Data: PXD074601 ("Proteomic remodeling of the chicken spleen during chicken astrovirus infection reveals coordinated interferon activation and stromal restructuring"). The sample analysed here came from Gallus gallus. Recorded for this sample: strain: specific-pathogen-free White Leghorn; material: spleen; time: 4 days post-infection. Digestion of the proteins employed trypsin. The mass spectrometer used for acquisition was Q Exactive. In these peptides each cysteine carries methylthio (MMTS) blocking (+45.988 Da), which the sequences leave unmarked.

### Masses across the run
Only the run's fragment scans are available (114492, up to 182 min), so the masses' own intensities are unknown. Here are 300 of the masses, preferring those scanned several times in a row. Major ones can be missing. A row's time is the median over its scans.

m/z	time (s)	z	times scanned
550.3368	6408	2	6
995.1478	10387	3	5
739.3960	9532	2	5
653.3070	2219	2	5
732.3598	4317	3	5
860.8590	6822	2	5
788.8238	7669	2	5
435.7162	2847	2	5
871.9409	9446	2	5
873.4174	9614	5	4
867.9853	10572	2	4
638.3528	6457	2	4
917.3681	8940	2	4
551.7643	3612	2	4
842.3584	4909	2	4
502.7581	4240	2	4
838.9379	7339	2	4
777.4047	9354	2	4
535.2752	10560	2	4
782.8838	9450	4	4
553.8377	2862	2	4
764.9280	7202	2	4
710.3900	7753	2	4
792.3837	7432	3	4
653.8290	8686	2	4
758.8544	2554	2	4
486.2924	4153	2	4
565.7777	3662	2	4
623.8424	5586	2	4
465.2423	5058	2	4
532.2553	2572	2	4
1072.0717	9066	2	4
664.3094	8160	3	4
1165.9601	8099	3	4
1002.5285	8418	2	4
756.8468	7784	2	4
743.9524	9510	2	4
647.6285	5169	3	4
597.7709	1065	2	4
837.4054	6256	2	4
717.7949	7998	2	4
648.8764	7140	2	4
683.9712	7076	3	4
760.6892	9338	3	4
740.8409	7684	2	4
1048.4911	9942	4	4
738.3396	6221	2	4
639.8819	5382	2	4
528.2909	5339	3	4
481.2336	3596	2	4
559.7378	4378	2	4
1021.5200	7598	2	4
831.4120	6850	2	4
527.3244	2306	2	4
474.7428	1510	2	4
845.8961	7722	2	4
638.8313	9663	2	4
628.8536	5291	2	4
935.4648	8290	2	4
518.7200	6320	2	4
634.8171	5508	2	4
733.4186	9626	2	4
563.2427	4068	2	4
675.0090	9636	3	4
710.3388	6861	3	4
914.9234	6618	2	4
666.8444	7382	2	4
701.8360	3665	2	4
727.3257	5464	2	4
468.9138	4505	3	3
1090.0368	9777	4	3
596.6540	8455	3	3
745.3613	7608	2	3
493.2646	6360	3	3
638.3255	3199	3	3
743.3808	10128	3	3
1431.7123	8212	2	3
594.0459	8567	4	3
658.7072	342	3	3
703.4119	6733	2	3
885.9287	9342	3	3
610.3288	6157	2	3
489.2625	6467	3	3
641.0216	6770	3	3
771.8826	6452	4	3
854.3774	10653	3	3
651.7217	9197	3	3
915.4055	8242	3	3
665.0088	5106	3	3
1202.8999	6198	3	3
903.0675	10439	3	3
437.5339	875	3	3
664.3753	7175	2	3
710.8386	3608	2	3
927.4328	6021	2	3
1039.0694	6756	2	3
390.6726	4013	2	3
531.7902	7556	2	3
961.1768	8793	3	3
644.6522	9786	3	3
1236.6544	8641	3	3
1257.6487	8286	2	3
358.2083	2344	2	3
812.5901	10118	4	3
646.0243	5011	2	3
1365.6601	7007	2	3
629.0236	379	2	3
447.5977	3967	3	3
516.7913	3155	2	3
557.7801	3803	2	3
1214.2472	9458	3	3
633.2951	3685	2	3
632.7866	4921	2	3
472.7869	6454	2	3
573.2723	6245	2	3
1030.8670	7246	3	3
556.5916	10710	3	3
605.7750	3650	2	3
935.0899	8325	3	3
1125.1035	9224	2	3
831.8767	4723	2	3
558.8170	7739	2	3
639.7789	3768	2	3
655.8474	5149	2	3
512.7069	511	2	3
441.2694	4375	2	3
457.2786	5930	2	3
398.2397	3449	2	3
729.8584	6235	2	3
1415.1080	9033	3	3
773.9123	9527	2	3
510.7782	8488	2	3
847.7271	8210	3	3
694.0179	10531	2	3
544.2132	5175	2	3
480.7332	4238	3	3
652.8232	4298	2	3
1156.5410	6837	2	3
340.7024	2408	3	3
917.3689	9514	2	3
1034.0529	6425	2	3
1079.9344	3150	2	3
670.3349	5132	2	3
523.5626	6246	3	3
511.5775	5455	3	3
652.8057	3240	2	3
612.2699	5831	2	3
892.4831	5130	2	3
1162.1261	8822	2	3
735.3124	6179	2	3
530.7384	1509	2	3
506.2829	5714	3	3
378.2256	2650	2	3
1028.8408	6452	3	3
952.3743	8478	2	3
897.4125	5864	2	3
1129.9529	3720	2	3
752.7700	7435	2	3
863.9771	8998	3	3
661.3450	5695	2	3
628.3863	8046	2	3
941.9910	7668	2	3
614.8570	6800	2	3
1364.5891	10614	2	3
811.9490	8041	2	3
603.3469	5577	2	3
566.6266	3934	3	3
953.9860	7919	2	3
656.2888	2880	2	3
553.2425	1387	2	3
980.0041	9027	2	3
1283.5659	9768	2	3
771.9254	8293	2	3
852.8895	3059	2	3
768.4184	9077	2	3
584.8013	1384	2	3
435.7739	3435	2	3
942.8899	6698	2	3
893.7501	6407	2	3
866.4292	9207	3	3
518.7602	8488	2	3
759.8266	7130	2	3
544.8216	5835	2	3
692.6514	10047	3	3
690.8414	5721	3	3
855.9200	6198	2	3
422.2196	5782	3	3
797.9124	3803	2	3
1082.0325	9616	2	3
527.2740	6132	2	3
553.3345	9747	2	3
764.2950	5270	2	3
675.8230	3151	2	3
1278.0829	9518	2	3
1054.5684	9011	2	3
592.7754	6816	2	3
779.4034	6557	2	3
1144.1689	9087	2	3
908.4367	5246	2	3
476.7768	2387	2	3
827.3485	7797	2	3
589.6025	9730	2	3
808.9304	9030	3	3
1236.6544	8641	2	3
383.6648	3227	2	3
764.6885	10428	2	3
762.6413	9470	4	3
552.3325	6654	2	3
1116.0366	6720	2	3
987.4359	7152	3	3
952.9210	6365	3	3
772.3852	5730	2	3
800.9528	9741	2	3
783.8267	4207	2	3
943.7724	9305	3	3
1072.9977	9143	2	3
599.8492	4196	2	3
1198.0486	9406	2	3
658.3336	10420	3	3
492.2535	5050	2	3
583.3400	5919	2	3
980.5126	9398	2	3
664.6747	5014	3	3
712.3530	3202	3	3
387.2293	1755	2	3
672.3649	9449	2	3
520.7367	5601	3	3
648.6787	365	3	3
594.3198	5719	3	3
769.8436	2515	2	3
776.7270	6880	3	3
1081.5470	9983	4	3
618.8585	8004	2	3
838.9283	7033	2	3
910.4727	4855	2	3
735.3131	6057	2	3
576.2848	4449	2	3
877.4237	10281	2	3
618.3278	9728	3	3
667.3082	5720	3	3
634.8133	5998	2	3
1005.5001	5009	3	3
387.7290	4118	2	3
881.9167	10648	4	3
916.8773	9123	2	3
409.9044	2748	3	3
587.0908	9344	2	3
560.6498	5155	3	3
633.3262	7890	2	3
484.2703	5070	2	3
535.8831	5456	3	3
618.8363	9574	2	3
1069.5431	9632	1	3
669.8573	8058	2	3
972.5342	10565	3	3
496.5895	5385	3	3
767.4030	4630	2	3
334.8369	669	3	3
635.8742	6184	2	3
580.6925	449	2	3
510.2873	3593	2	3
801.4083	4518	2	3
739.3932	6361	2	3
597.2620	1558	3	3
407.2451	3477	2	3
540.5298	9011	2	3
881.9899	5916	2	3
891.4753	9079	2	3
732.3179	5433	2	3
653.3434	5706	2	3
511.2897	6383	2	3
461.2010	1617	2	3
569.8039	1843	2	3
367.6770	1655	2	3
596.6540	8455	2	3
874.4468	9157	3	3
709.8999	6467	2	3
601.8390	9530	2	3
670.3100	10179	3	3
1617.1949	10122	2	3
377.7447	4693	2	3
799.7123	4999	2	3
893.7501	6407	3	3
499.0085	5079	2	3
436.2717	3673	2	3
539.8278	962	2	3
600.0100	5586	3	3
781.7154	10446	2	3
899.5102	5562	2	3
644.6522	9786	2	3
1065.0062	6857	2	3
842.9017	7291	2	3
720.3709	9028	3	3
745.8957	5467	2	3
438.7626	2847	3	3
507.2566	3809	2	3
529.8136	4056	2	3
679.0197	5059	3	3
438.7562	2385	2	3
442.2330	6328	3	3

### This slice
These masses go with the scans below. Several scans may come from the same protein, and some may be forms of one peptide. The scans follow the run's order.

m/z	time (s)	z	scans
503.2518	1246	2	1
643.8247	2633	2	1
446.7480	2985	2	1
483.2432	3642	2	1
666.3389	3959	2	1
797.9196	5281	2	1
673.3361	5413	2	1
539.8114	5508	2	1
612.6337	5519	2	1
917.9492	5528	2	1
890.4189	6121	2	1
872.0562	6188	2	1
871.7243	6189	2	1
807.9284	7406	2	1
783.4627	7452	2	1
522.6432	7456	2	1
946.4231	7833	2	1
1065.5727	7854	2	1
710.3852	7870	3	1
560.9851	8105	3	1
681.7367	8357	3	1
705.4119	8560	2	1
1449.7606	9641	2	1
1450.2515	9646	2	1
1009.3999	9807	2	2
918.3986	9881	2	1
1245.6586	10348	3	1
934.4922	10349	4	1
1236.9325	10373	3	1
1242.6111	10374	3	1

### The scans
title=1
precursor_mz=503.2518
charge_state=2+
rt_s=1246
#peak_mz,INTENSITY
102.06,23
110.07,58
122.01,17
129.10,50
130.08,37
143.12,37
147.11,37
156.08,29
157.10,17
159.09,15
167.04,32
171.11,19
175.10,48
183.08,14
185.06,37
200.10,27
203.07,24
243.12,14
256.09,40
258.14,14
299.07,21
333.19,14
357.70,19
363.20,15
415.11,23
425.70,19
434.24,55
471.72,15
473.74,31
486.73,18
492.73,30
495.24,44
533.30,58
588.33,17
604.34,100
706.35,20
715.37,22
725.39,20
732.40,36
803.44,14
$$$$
Peak identities:
333.19,y3
434.24,y4
533.30,y5
604.34,y6
732.40,y7
803.44,y8
203.07,b2
715.37,y7-NH3
357.70,y7-H2O²⁺
256.09,b3-H2O
Peptide call: DSAQAVTTGR, very strong

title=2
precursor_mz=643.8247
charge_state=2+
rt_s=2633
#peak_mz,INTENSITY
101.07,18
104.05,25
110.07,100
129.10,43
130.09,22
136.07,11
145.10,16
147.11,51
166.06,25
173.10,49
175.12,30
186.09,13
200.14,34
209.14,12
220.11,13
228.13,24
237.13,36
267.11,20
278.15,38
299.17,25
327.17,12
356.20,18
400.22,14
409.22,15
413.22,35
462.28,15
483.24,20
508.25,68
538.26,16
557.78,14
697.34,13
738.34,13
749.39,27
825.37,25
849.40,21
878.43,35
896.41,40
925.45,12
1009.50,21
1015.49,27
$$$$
Peak identities:
147.11,y1
278.15,y2
462.28,y4
749.39,y7
878.43,y8
1015.49,y9
508.25,y9²⁺
557.78,y10²⁺
409.22,b4
538.26,b5
825.37,b8
896.41,b9
1009.50,b10
130.09,y1-NH3
145.10,a2
209.14,int(VH-CO)
237.13,int(VH)
267.11,int(HE)
104.05,imm. M
110.07,imm. H
Peptide call: TAVHETADALMK, very strong

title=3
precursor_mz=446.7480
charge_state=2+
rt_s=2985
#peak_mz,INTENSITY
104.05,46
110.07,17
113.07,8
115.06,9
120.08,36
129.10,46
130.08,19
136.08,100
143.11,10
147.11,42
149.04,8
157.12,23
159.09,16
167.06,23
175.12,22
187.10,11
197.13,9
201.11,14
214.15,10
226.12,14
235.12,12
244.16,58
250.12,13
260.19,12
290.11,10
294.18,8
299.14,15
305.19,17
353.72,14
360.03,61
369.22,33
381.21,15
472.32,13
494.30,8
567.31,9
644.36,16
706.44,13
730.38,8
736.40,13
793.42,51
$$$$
Peak identities:
294.18,y2
381.21,y3
494.30,y4
736.40,y7
793.42,y8
130.08,y1-NH3
120.08,imm. F
Peptide call: VGGGQLSFK, strong

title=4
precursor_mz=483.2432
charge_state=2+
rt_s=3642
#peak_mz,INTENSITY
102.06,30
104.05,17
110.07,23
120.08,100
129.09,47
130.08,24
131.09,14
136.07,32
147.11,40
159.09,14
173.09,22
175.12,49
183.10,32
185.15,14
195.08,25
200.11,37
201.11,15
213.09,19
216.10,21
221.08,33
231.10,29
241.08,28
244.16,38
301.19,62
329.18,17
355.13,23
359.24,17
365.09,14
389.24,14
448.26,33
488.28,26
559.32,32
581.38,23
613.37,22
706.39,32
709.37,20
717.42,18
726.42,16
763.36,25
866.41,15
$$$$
Peak identities:
147.11,y1
389.24,y3
717.42,y6
866.41,y7
130.08,y1-NH3
221.08,a2
102.06,imm. E
Peptide call: VCTNIIEK, moderate; alternatively EEFAEALR isolated at M+1, very weak

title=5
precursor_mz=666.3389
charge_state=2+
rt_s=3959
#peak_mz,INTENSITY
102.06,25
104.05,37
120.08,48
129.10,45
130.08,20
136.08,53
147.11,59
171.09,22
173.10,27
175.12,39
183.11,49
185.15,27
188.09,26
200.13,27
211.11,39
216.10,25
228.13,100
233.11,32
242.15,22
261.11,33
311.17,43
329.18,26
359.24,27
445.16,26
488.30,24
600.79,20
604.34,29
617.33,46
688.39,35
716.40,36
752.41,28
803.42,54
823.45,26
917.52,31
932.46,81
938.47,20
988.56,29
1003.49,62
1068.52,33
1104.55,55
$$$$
Peak identities:
147.11,y1
688.39,y6
803.42,y7
932.46,y8
1003.49,y9
1104.55,y10
228.13,b2
329.18,b3
600.79,y11-H2O²⁺
211.11,b2-NH3
311.17,b3-H2O
102.06,imm. E
Peptide call: LNTAEDAEEVIK, very strong

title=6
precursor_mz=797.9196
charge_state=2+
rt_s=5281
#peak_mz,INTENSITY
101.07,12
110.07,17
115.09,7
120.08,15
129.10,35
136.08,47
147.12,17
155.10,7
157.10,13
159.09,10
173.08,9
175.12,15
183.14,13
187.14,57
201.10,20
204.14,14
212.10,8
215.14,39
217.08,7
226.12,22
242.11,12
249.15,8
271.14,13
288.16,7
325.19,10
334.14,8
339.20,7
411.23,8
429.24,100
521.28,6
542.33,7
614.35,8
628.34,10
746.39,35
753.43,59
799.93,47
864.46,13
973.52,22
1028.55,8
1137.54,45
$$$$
Peak identities:
147.12,y1
204.14,y2
429.24,y4
542.33,y5
753.43,y7
1028.55,y9
215.14,b2
129.10,y1-H2O
411.23,y4-H2O
864.46,y8-NH3
187.14,a2
212.10,int(PN)
325.19,int(PNI)
339.20,int(IPQ)
101.07,imm. Q
120.08,imm. F
136.08,imm. Y
Peptide call: TLYSTFQPNIPQGK isolated at M+1, very strong

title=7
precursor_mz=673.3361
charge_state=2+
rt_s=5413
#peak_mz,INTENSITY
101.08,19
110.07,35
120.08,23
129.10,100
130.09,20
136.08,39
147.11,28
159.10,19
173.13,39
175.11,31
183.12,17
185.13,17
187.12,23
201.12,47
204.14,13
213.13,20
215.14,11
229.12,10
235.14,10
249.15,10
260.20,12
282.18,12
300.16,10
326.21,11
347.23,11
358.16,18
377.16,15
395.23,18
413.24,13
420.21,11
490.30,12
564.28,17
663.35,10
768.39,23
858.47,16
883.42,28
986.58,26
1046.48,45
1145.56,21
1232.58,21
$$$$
Peak identities:
490.30,y4
768.39,y6
883.42,y7
1046.48,y8
1145.56,y9
1232.58,y10
282.18,b3-H2O
173.13,a2
136.08,imm. Y
Peptide call: ISVYDYDTLTR, very strong

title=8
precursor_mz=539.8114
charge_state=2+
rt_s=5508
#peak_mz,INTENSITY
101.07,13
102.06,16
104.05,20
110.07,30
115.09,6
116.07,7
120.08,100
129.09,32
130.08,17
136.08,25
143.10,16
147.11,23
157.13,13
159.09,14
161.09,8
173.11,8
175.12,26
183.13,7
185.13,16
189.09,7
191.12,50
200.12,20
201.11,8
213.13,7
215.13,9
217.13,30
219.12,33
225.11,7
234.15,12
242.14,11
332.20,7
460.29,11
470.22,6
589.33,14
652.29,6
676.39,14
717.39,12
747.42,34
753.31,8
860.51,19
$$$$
Peak identities:
147.11,y1
747.42,y6
860.51,y7
219.12,b2
332.20,b3
460.29,b4
191.12,a2
120.08,imm. F
Peptide call: AFIKLLCPK, strong

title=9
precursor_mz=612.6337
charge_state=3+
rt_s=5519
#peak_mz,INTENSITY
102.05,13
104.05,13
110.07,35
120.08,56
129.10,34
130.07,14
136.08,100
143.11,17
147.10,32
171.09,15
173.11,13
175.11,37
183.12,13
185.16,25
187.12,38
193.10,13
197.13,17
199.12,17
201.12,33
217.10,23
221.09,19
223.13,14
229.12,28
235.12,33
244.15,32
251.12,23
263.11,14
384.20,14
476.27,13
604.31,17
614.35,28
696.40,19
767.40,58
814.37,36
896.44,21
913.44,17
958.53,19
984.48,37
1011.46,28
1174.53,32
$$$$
Peak identities:
476.27,y4
767.40,y7
384.20,y7²⁺
896.44,y8
1011.46,y9
1174.53,y10
229.12,b2
102.05,imm. E
104.05,imm. M
110.07,imm. H
136.08,imm. Y
Peptide call: IDIGYVYDEPGHAVMR isolated at M+1, strong

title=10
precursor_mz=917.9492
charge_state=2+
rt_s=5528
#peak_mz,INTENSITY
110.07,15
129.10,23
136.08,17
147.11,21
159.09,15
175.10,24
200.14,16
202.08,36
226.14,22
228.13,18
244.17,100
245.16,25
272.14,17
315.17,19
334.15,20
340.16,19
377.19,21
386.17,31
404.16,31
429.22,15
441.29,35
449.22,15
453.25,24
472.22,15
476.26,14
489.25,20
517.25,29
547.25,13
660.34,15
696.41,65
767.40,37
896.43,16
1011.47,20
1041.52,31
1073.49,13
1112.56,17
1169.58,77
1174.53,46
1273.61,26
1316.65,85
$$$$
Peak identities:
476.26,y4
767.40,y7
896.43,y8
1011.47,y9
1174.53,y10
1273.61,y11
110.07,imm. H
136.08,imm. Y
Peptide call: IDIGYVYDEPGHAVMR, strong
Further peaks fit a co-eluting peptide: MASNIFGASEEPQNLPK (2+), giving y1 147.11, y2 244.17, b5 517.25, y6 696.41, y9 1041.52, y10 1112.56, y11 1169.58, y12 1316.65

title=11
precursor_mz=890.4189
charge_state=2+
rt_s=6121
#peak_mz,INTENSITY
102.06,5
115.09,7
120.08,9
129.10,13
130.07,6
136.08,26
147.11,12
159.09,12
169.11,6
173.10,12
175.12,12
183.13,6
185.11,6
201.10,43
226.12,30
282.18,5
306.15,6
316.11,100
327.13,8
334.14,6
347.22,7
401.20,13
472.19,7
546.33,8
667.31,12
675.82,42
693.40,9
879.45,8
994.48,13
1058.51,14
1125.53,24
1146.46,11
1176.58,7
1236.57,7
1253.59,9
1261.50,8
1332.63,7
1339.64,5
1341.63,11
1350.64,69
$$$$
Peak identities:
147.11,y1
347.22,y3
546.33,y5
693.40,y6
879.45,y8
994.48,y9
1125.53,y10
1253.59,y11
1350.64,y12
675.82,y12²⁺
316.11,b3
129.10,y1-H2O
1236.57,y11-NH3
1332.63,y12-H2O
667.31,y12-NH3²⁺
334.14,int(DAF)
472.19,int(PQMD)
102.06,imm. E
120.08,imm. F
Peptide call: AEDIPQMDDAFAQTVK isolated at M+1, very strong

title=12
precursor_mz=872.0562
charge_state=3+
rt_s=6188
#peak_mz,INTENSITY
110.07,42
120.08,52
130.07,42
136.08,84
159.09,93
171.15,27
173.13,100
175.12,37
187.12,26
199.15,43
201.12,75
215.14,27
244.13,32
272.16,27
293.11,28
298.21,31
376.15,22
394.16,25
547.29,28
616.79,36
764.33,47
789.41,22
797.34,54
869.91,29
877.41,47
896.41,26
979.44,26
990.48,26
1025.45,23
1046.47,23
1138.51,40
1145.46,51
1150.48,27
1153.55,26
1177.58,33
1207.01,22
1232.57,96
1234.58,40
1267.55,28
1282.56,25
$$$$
Peak identities:
175.12,y1
797.34,y6
896.41,y7
1025.45,y8
1150.48,y20²⁺
1207.01,y21²⁺
201.12,b2
173.13,a2
110.07,imm. H
120.08,imm. F
136.08,imm. Y
Peptide call: SLLTEADAGHTEFTDEVYENESR isolated at M+1, strong

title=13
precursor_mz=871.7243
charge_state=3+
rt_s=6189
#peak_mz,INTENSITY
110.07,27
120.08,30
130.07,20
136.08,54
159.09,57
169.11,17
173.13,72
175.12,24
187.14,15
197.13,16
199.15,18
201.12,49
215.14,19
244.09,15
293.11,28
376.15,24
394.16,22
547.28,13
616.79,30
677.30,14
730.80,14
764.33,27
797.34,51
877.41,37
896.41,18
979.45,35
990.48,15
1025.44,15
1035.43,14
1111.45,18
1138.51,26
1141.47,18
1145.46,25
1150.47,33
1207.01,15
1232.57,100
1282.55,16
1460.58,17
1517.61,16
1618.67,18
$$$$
Peak identities:
175.12,y1
797.34,y6
896.41,y7
1025.44,y8
1517.61,y12
1618.67,y13
1035.43,y18²⁺
1150.47,y20²⁺
1207.01,y21²⁺
201.12,b2
1141.47,y20-H2O²⁺
173.13,a2
197.13,int(LT-H2O)
215.14,int(LT)
244.09,int(EN)
293.11,int(YE)
110.07,imm. H
120.08,imm. F
136.08,imm. Y
Peptide call: SLLTEADAGHTEFTDEVYENESR, strong

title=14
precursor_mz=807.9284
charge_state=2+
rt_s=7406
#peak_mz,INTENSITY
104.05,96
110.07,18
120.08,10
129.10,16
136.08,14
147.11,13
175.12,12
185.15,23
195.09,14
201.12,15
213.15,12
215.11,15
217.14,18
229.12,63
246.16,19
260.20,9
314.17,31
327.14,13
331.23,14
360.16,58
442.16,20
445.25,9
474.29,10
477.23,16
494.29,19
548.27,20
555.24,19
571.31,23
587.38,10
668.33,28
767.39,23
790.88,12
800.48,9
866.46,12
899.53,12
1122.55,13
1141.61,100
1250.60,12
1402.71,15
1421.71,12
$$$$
Peak identities:
147.11,y1
474.29,y4
587.38,y5
1141.61,y10
571.31,y10²⁺
229.12,b2
360.16,b3
1122.55,b10-H2O
442.16,int(PNDD)
555.24,int(PNDDI)
668.33,int(PNDDIL)
104.05,imm. M
Peptide call: LDMIPNDDILVVEK isolated at M+1, strong

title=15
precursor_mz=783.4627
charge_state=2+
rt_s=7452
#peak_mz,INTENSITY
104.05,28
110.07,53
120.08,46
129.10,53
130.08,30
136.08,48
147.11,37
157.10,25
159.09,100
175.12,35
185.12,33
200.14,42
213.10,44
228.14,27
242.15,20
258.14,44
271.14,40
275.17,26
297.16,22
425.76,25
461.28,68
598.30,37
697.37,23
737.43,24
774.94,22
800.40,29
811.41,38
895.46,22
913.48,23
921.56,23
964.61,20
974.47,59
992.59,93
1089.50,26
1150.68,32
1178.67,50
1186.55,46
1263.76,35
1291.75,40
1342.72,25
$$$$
Peak identities:
147.11,y1
275.17,y2
737.43,b7
425.76,b8²⁺
921.56,b9
461.28,b9²⁺
992.59,b10
1178.67,b11
1291.75,b12
258.14,y2-NH3
1150.68,a11
1263.76,a12
159.09,imm. W
Peptide call: RVEALPAIAAWIQK, very strong

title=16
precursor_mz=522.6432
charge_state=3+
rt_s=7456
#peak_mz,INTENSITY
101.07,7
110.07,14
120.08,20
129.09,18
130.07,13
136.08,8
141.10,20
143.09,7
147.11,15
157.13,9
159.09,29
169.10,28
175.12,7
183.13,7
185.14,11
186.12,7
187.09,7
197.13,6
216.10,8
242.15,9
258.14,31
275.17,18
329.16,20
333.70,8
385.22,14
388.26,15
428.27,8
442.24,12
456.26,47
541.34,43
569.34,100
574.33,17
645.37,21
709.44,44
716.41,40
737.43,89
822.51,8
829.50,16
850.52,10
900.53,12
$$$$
The same neutral mass as scan 15, at another charge and at about the same time. Shared peaks include scan 15's b7, y1 and y2.
Peak identities:
147.11,y1
275.17,y2
388.26,y3
574.33,y4
645.37,y5
716.41,y6
829.50,y7
900.53,y8
385.22,b3
456.26,b4
569.34,b5
333.70,b6²⁺
737.43,b7
850.52,b8
120.08,b2-NH3²⁺
541.34,a5
709.44,a7
242.15,int(IQ)
329.16,int(AAW)
442.24,int(IAAW)
101.07,imm. Q
159.09,imm. W
Peptide call: RVEALPAIAAWIQK, very strong

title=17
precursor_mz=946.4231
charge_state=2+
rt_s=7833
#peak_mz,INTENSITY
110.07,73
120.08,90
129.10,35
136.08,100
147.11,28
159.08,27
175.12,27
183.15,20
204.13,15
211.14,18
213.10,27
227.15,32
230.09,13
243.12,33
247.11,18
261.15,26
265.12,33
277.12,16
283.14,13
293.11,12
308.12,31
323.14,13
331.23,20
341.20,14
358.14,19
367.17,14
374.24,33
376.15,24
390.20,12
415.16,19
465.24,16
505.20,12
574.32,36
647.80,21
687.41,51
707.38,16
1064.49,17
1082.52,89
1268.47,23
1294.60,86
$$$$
Peak identities:
147.11,y1
204.13,y2
465.24,y4
707.38,y6
1082.52,y9
1294.60,y11
647.80,y11²⁺
293.11,b2
376.15,b3-H2O
265.12,a2
505.20,int(PYDE)
120.08,imm. F
136.08,imm. Y
Peptide call: EYTGFPDPYDELNFGK, strong

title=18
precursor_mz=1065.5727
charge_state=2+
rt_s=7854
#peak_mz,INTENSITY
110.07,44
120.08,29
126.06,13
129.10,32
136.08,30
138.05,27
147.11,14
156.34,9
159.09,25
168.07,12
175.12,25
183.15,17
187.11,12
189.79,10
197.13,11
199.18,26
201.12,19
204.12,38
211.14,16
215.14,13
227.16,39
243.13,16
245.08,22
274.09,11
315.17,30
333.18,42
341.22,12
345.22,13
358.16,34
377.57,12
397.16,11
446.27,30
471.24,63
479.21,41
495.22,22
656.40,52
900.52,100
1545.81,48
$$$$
Peak identities:
147.11,y1
333.18,y3
446.27,y4
656.40,y6
900.52,y8
1545.81,y14
471.24,b4
129.10,y1-H2O
187.11,y2-NH3
315.17,y3-H2O
199.18,a2
183.15,int(PL-CO)
197.13,int(LT-H2O)
211.14,int(PL)
215.14,int(LT)
243.13,int(EL)
245.08,int(DE)
358.16,int(IDE)
120.08,imm. F
Peptide call: LIDELTDDVSKPFPLIEGK isolated at M+1, strong

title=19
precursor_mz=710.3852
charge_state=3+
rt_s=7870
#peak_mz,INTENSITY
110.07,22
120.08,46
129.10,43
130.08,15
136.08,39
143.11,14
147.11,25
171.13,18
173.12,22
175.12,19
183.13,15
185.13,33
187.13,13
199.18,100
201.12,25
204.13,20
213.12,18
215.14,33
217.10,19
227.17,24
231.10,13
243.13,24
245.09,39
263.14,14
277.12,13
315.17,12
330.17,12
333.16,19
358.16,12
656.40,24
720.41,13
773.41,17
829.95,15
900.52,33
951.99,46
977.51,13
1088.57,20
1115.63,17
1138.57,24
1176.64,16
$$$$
Peak identities:
147.11,y1
204.13,y2
656.40,y6
900.52,y8
1115.63,y10
773.41,y14²⁺
829.95,y15²⁺
951.99,y17²⁺
227.17,b2
315.17,y3-H2O
199.18,a2
330.17,int(LTD)
358.16,int(IDE)
120.08,imm. F
Peptide call: LIDELTDDVSKPFPLIEGK, strong

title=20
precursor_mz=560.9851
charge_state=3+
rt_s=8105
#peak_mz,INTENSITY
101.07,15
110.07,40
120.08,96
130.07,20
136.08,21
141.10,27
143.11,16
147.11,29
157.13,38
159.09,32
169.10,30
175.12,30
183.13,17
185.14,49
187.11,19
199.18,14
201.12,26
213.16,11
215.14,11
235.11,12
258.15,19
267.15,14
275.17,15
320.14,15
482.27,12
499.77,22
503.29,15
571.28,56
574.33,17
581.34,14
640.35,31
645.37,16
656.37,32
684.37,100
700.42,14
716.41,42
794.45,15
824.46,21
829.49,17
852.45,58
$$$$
Compared with scan 15, the neutral mass is about 115.02 Da heavier. The peaks in common include that scan's y1 and y2. Moved by the same mass: that scan's b7 to 852.45 (b8 here).
Peak identities:
147.11,y1
275.17,y2
574.33,y4
645.37,y5
716.41,y6
829.49,y7
571.28,b5
684.37,b6
852.45,b8
258.15,y2-NH3
656.37,a6
824.46,a8
101.07,imm. Q
159.09,imm. W
Peptide call: DRVEALPAIAAWIQK, very strong

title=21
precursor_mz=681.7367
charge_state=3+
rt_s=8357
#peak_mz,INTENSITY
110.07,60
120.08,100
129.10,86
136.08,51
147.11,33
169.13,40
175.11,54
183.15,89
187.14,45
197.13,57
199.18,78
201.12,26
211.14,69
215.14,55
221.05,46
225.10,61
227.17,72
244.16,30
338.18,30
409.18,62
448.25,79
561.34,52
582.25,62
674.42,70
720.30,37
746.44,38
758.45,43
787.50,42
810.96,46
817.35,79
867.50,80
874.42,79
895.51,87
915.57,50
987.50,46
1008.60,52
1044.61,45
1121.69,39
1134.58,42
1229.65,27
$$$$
Peak identities:
758.45,y7
895.51,y8
1008.60,y9
1121.69,y10
746.44,y14²⁺
810.96,y15²⁺
867.50,y16²⁺
197.13,b2
110.07,imm. H
Peptide call: VPILEVDGVIIHQSLAIAR, strong
Further peaks fit a co-eluting peptide: ACVEQLLLSVSR (2+), giving y4 448.25, y5 561.34, y6 674.42, y7 787.50, y8 915.57, y9 1044.61

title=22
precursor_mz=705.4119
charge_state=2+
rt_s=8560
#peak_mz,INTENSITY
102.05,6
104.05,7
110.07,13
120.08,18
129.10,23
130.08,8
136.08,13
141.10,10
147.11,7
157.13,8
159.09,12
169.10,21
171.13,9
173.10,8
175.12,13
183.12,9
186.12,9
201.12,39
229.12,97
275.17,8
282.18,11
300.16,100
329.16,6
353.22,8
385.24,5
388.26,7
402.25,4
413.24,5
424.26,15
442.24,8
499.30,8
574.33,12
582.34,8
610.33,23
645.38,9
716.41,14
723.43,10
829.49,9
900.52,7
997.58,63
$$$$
Against scan 16, this peptide measures about 156.10 Da lighter. Recurring here: scan 16's y1, y2, y3, y4, y5, y6, y7 and y8. Moved by the same mass: scan 16's b3 to 229.12 (b2 here), b4 to 300.16 (b3 here), b5 to 413.24 (b4 here).
Peak identities:
147.11,y1
275.17,y2
388.26,y3
574.33,y4
645.38,y5
716.41,y6
829.49,y7
900.52,y8
997.58,y9
499.30,y9²⁺
229.12,b2
300.16,b3
413.24,b4
385.24,a4
329.16,int(AAW)
353.22,int(ALPA)
424.26,int(PAIAA)
610.33,int(PAIAAW)
102.05,imm. E
159.09,imm. W
Peptide call: VEALPAIAAWIQK, very strong

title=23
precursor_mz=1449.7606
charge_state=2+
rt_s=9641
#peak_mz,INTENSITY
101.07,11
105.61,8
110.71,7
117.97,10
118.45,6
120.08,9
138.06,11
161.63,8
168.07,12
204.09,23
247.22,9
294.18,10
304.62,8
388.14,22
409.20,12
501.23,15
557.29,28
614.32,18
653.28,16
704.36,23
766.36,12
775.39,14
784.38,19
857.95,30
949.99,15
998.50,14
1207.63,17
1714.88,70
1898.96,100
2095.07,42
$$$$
Peak identities:
557.29,y5
704.36,y6
775.39,y7
1207.63,y11
1714.88,y16
857.95,y16²⁺
1898.96,y18
949.99,y18²⁺
2095.07,y20
614.32,b6
998.50,b10
784.38,b8-H2O
294.18,int(PVP)
388.14,int(GSQD)
409.20,int(PPVD)
101.07,imm. Q
120.08,imm. F
Peptide call: IIGSQDSTPVPSPPVDVATFLAFPSPEK isolated at M+2, strong

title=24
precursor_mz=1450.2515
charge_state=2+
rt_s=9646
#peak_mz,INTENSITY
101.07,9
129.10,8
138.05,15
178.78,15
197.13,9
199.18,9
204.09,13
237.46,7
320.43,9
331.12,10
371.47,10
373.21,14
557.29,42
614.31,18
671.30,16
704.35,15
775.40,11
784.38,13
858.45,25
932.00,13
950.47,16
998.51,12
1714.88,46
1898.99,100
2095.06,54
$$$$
Peak identities:
373.21,y3
557.29,y5
704.35,y6
775.40,y7
1714.88,y16
1898.99,y18
614.31,b6
998.51,b10
129.10,y1-H2O
784.38,b8-H2O
199.18,a2
197.13,int(PV)
331.12,int(SQD)
101.07,imm. Q
Peptide call: IIGSQDSTPVPSPPVDVATFLAFPSPEK isolated at M+3, strong

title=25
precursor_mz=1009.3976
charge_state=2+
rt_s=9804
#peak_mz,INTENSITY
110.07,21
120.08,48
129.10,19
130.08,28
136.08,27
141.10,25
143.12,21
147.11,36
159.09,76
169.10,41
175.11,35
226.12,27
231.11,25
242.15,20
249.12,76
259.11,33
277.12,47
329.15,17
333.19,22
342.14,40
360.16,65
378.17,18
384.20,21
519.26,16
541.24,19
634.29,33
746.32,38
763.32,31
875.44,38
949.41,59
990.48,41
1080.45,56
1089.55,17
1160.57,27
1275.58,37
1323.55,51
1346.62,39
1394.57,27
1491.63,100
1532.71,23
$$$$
Peak identities:
147.11,y1
333.19,y2
519.26,y4
634.29,y5
763.32,y6
949.41,y7
1080.45,y8
1323.55,y10
1394.57,y11
1491.63,y12
746.32,y12²⁺
277.12,b2
378.17,b3
129.10,y1-H2O
259.11,b2-H2O
360.16,b3-H2O
249.12,a2
226.12,int(PAG)
120.08,imm. F
159.09,imm. W
Peptide call: EFTCPAGWMWEDDAWK, very strong

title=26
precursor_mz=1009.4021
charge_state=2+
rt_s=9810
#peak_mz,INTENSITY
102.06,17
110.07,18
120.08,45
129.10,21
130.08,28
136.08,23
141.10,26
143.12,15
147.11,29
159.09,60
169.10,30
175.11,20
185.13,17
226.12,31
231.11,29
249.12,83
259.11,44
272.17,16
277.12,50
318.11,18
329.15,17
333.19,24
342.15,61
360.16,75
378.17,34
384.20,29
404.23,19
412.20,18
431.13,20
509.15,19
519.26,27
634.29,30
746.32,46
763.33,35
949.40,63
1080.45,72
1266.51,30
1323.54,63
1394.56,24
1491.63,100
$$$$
The same precursor as scan 25 and at about the same time. Recurring here: scan 25's y5, y6, y7, y8, y10, y11, y12 and y12²⁺.
Peak identities:
147.11,y1
333.19,y2
404.23,y3
519.26,y4
634.29,y5
763.33,y6
949.40,y7
1080.45,y8
1266.51,y9
1323.54,y10
1394.56,y11
1491.63,y12
746.32,y12²⁺
277.12,b2
378.17,b3
129.10,y1-H2O
259.11,b2-H2O
360.16,b3-H2O
509.15,b4-H2O
102.06,a1
249.12,a2
141.10,int(PA-CO)
169.10,int(PA)
226.12,int(PAG)
412.20,int(PAGW)
120.08,imm. F
159.09,imm. W
Peptide call: EFTCPAGWMWEDDAWK, very strong

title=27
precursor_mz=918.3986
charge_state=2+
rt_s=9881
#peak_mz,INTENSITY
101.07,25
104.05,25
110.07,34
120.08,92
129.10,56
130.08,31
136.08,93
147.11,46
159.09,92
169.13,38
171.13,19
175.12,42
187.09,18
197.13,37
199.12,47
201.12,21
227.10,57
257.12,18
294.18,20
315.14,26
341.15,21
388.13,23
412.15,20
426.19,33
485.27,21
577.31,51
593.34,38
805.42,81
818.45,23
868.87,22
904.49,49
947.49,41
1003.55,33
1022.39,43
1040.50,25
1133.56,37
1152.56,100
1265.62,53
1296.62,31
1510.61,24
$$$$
Peak identities:
147.11,y1
294.18,y2
1022.39,y8
1510.61,y12
868.87,y14²⁺
197.13,b2
120.08,imm. F
Peptide call: VPEFNNLTDFCDTFK, strong

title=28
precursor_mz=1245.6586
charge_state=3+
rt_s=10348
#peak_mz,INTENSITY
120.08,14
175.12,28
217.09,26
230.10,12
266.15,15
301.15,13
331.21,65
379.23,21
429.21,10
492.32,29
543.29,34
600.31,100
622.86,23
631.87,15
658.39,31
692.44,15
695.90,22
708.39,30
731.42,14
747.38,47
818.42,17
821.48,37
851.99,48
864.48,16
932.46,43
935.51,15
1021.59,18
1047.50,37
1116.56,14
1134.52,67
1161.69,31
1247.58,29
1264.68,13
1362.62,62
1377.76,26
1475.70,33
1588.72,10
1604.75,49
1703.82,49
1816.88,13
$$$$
Peak identities:
175.12,y1
331.21,y3
543.29,y5
600.31,y6
747.38,y7
818.42,y8
932.46,y9
1134.52,y11
1247.58,y12
1362.62,y13
1475.70,y14
1604.75,y15
1703.82,y16
1816.88,y17
217.09,b2
708.39,b7
821.48,b8
1021.59,b10
1264.68,b13
1377.76,b14
429.21,y4-NH3
301.15,int(TAGA)
379.23,int(IPPA)
492.32,int(PPALI)
120.08,imm. F
Peptide call: SEIPPALISLGDALITAGAQLVELDLSDNAFGPDGVR, very strong

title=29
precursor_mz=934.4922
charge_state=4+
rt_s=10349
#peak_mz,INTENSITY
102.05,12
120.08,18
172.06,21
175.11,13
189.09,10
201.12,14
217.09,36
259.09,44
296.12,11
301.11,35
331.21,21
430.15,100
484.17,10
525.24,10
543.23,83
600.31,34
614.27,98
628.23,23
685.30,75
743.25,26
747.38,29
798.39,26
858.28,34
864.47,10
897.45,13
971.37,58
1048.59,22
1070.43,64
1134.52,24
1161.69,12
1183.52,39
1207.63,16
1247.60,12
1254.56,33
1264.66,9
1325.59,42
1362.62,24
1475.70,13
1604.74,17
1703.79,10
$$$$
The same neutral mass as scan 28, in a different charge state and at about the same time. Shared peaks include that scan's y6, y7, y11, y12, y13, y14, y15 and y16.
Peak identities:
175.11,y1
331.21,y3
600.31,y6
747.38,y7
1134.52,y11
1247.60,y12
1362.62,y13
1475.70,y14
1604.74,y15
1703.79,y16
217.09,b2
1264.66,b13
189.09,a2
102.05,imm. E
120.08,imm. F
Peptide call: SEIPPALISLGDALITAGAQLVELDLSDNAFGPDGVR, strong

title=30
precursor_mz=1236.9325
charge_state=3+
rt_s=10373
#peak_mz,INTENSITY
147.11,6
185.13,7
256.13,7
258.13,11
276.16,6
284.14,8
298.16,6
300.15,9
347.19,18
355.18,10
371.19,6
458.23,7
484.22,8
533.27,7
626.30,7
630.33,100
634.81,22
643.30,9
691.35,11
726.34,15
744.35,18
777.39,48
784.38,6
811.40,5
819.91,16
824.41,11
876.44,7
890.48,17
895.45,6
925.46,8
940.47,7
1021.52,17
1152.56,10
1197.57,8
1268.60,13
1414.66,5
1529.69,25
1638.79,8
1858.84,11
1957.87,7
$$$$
Peak identities:
147.11,y1
276.16,y2
347.19,y3
533.27,y4
630.33,y5
777.39,y6
890.48,y7
1021.52,y8
1152.56,y9
1414.66,y11
1529.69,y12
1858.84,y15
458.23,b5
643.30,b7
744.35,b8
940.47,b10
1197.57,b12
1268.60,b13
1638.79,b17
258.13,y4-H2O²⁺
726.34,b8-H2O
284.14,int(PW)
355.18,int(PWA)
371.19,int(ALAD)
484.22,int(PWAE)
Peptide call: ESGLAGQTPVEQALADAIVDTIDDFMMLFPWAEK, very strong

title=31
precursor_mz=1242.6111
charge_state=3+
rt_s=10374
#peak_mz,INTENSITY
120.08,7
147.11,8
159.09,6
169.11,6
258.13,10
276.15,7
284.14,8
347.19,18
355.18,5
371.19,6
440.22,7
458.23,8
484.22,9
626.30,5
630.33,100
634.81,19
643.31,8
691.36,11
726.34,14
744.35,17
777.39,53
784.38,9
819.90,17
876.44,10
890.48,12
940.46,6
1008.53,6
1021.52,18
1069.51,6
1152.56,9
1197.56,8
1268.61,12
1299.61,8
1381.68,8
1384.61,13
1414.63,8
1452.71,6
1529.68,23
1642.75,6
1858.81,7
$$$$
Peak identities:
147.11,y1
276.15,y2
347.19,y3
630.33,y5
777.39,y6
890.48,y7
1021.52,y8
458.23,b5
643.31,b7
744.35,b8
1069.51,b11
1197.56,b12
1268.61,b13
258.13,y4-H2O²⁺
440.22,b5-H2O
726.34,b8-H2O
284.14,int(PW)
355.18,int(PWA)
371.19,int(ALAD)
484.22,int(PWAE)
120.08,imm. F
Peptide call: ESGLAGQTPVEQALADAIVDTIDDFM(+15.99)MLFPWAEK isolated at M+1, moderate; alternatively ESGLAGQTP(+15.99)VEQALADAIVDTIDDFMMLFPWAEK isolated at M+1, very weak

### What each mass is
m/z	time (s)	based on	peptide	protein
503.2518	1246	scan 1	DSAQAVTTGR	MYOF
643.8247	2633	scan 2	TAVHETADALMK	Ran GTPase-activating protein 1 (Q5ZJD2)
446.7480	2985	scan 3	VGGGQLSFK	Ran GTPase-activating protein 1 (Q5ZJD2)
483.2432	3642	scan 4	VCTNIIEK (uncertain)	MYOF, if the peptide is right
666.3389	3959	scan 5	LNTAEDAEEVIK	Ran GTPase-activating protein 1 (Q5ZJD2)
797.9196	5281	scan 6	TLYSTFQPNIPQGK isolated at M+1	MYOF
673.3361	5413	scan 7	ISVYDYDTLTR	MYOF
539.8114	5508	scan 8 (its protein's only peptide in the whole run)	AFIKLLCPK	HRH3 (rests on one peptide)
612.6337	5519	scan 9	IDIGYVYDEPGHAVMR isolated at M+1	MYOF
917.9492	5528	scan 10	IDIGYVYDEPGHAVMR	MYOF
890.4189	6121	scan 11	AEDIPQMDDAFAQTVK isolated at M+1	MYOF
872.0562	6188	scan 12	SLLTEADAGHTEFTDEVYENESR isolated at M+1	MYOF
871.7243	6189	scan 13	SLLTEADAGHTEFTDEVYENESR	MYOF
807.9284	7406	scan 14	LDMIPNDDILVVEK isolated at M+1	MYOF
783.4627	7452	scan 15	RVEALPAIAAWIQK	HPGDS
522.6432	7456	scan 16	RVEALPAIAAWIQK	HPGDS
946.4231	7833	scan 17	EYTGFPDPYDELNFGK	MYOF
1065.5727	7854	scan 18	LIDELTDDVSKPFPLIEGK isolated at M+1	MYOF
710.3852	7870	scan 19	LIDELTDDVSKPFPLIEGK	MYOF
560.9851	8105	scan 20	DRVEALPAIAAWIQK	HPGDS
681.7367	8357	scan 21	VPILEVDGVIIHQSLAIAR	HPGDS
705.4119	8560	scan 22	VEALPAIAAWIQK	HPGDS
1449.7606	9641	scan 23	IIGSQDSTPVPSPPVDVATFLAFPSPEK isolated at M+2	Ran GTPase-activating protein 1 (Q5ZJD2)
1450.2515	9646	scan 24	IIGSQDSTPVPSPPVDVATFLAFPSPEK isolated at M+3	Ran GTPase-activating protein 1 (Q5ZJD2)
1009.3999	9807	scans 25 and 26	EFTCPAGWMWEDDAWK	MYOF
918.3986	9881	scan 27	VPEFNNLTDFCDTFK	MYOF
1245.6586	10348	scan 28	SEIPPALISLGDALITAGAQLVELDLSDNAFGPDGVR	Ran GTPase-activating protein 1 (Q5ZJD2)
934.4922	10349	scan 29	SEIPPALISLGDALITAGAQLVELDLSDNAFGPDGVR	Ran GTPase-activating protein 1 (Q5ZJD2)
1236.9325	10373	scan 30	ESGLAGQTPVEQALADAIVDTIDDFMMLFPWAEK	HPGDS
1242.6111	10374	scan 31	ESGLAGQTPVEQALADAIVDTIDDFM(+15.99)MLFPWAEK isolated at M+1 (site uncertain)	HPGDS

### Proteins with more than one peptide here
- Scans 1, 6, 7, 9, 10, 11, 12, 13, 14, 17, 18, 19, 25, 26 and 27: 11 peptides of Myoferlin (MYOF, A0A8V0ZD63). These scans cover residues 300-315, 385-400, 530-545, 572-585, 712-730, 936-958, 984-999, 1048-1057, 1506-1520, 1638-1648 and 1764-1777 of its 2079 residues. Scan 4 may belong here too.
- Scans 2, 3, 5, 23, 24, 28 and 29: 5 peptides of Ran GTPase-activating protein 1 (RCJMB04_19c24, Q5ZJD2). These scans cover residues 18-26, 32-43, 94-130, 411-438 and 481-492 of its 580 residues.
- Scans 15, 16, 20, 21, 22, 30 and 31: 5 peptides of Hematopoietic prostaglandin D synthase (HPGDS, O73888). These scans cover residues 51-69, 74-107 and 179-193 of its 199 residues.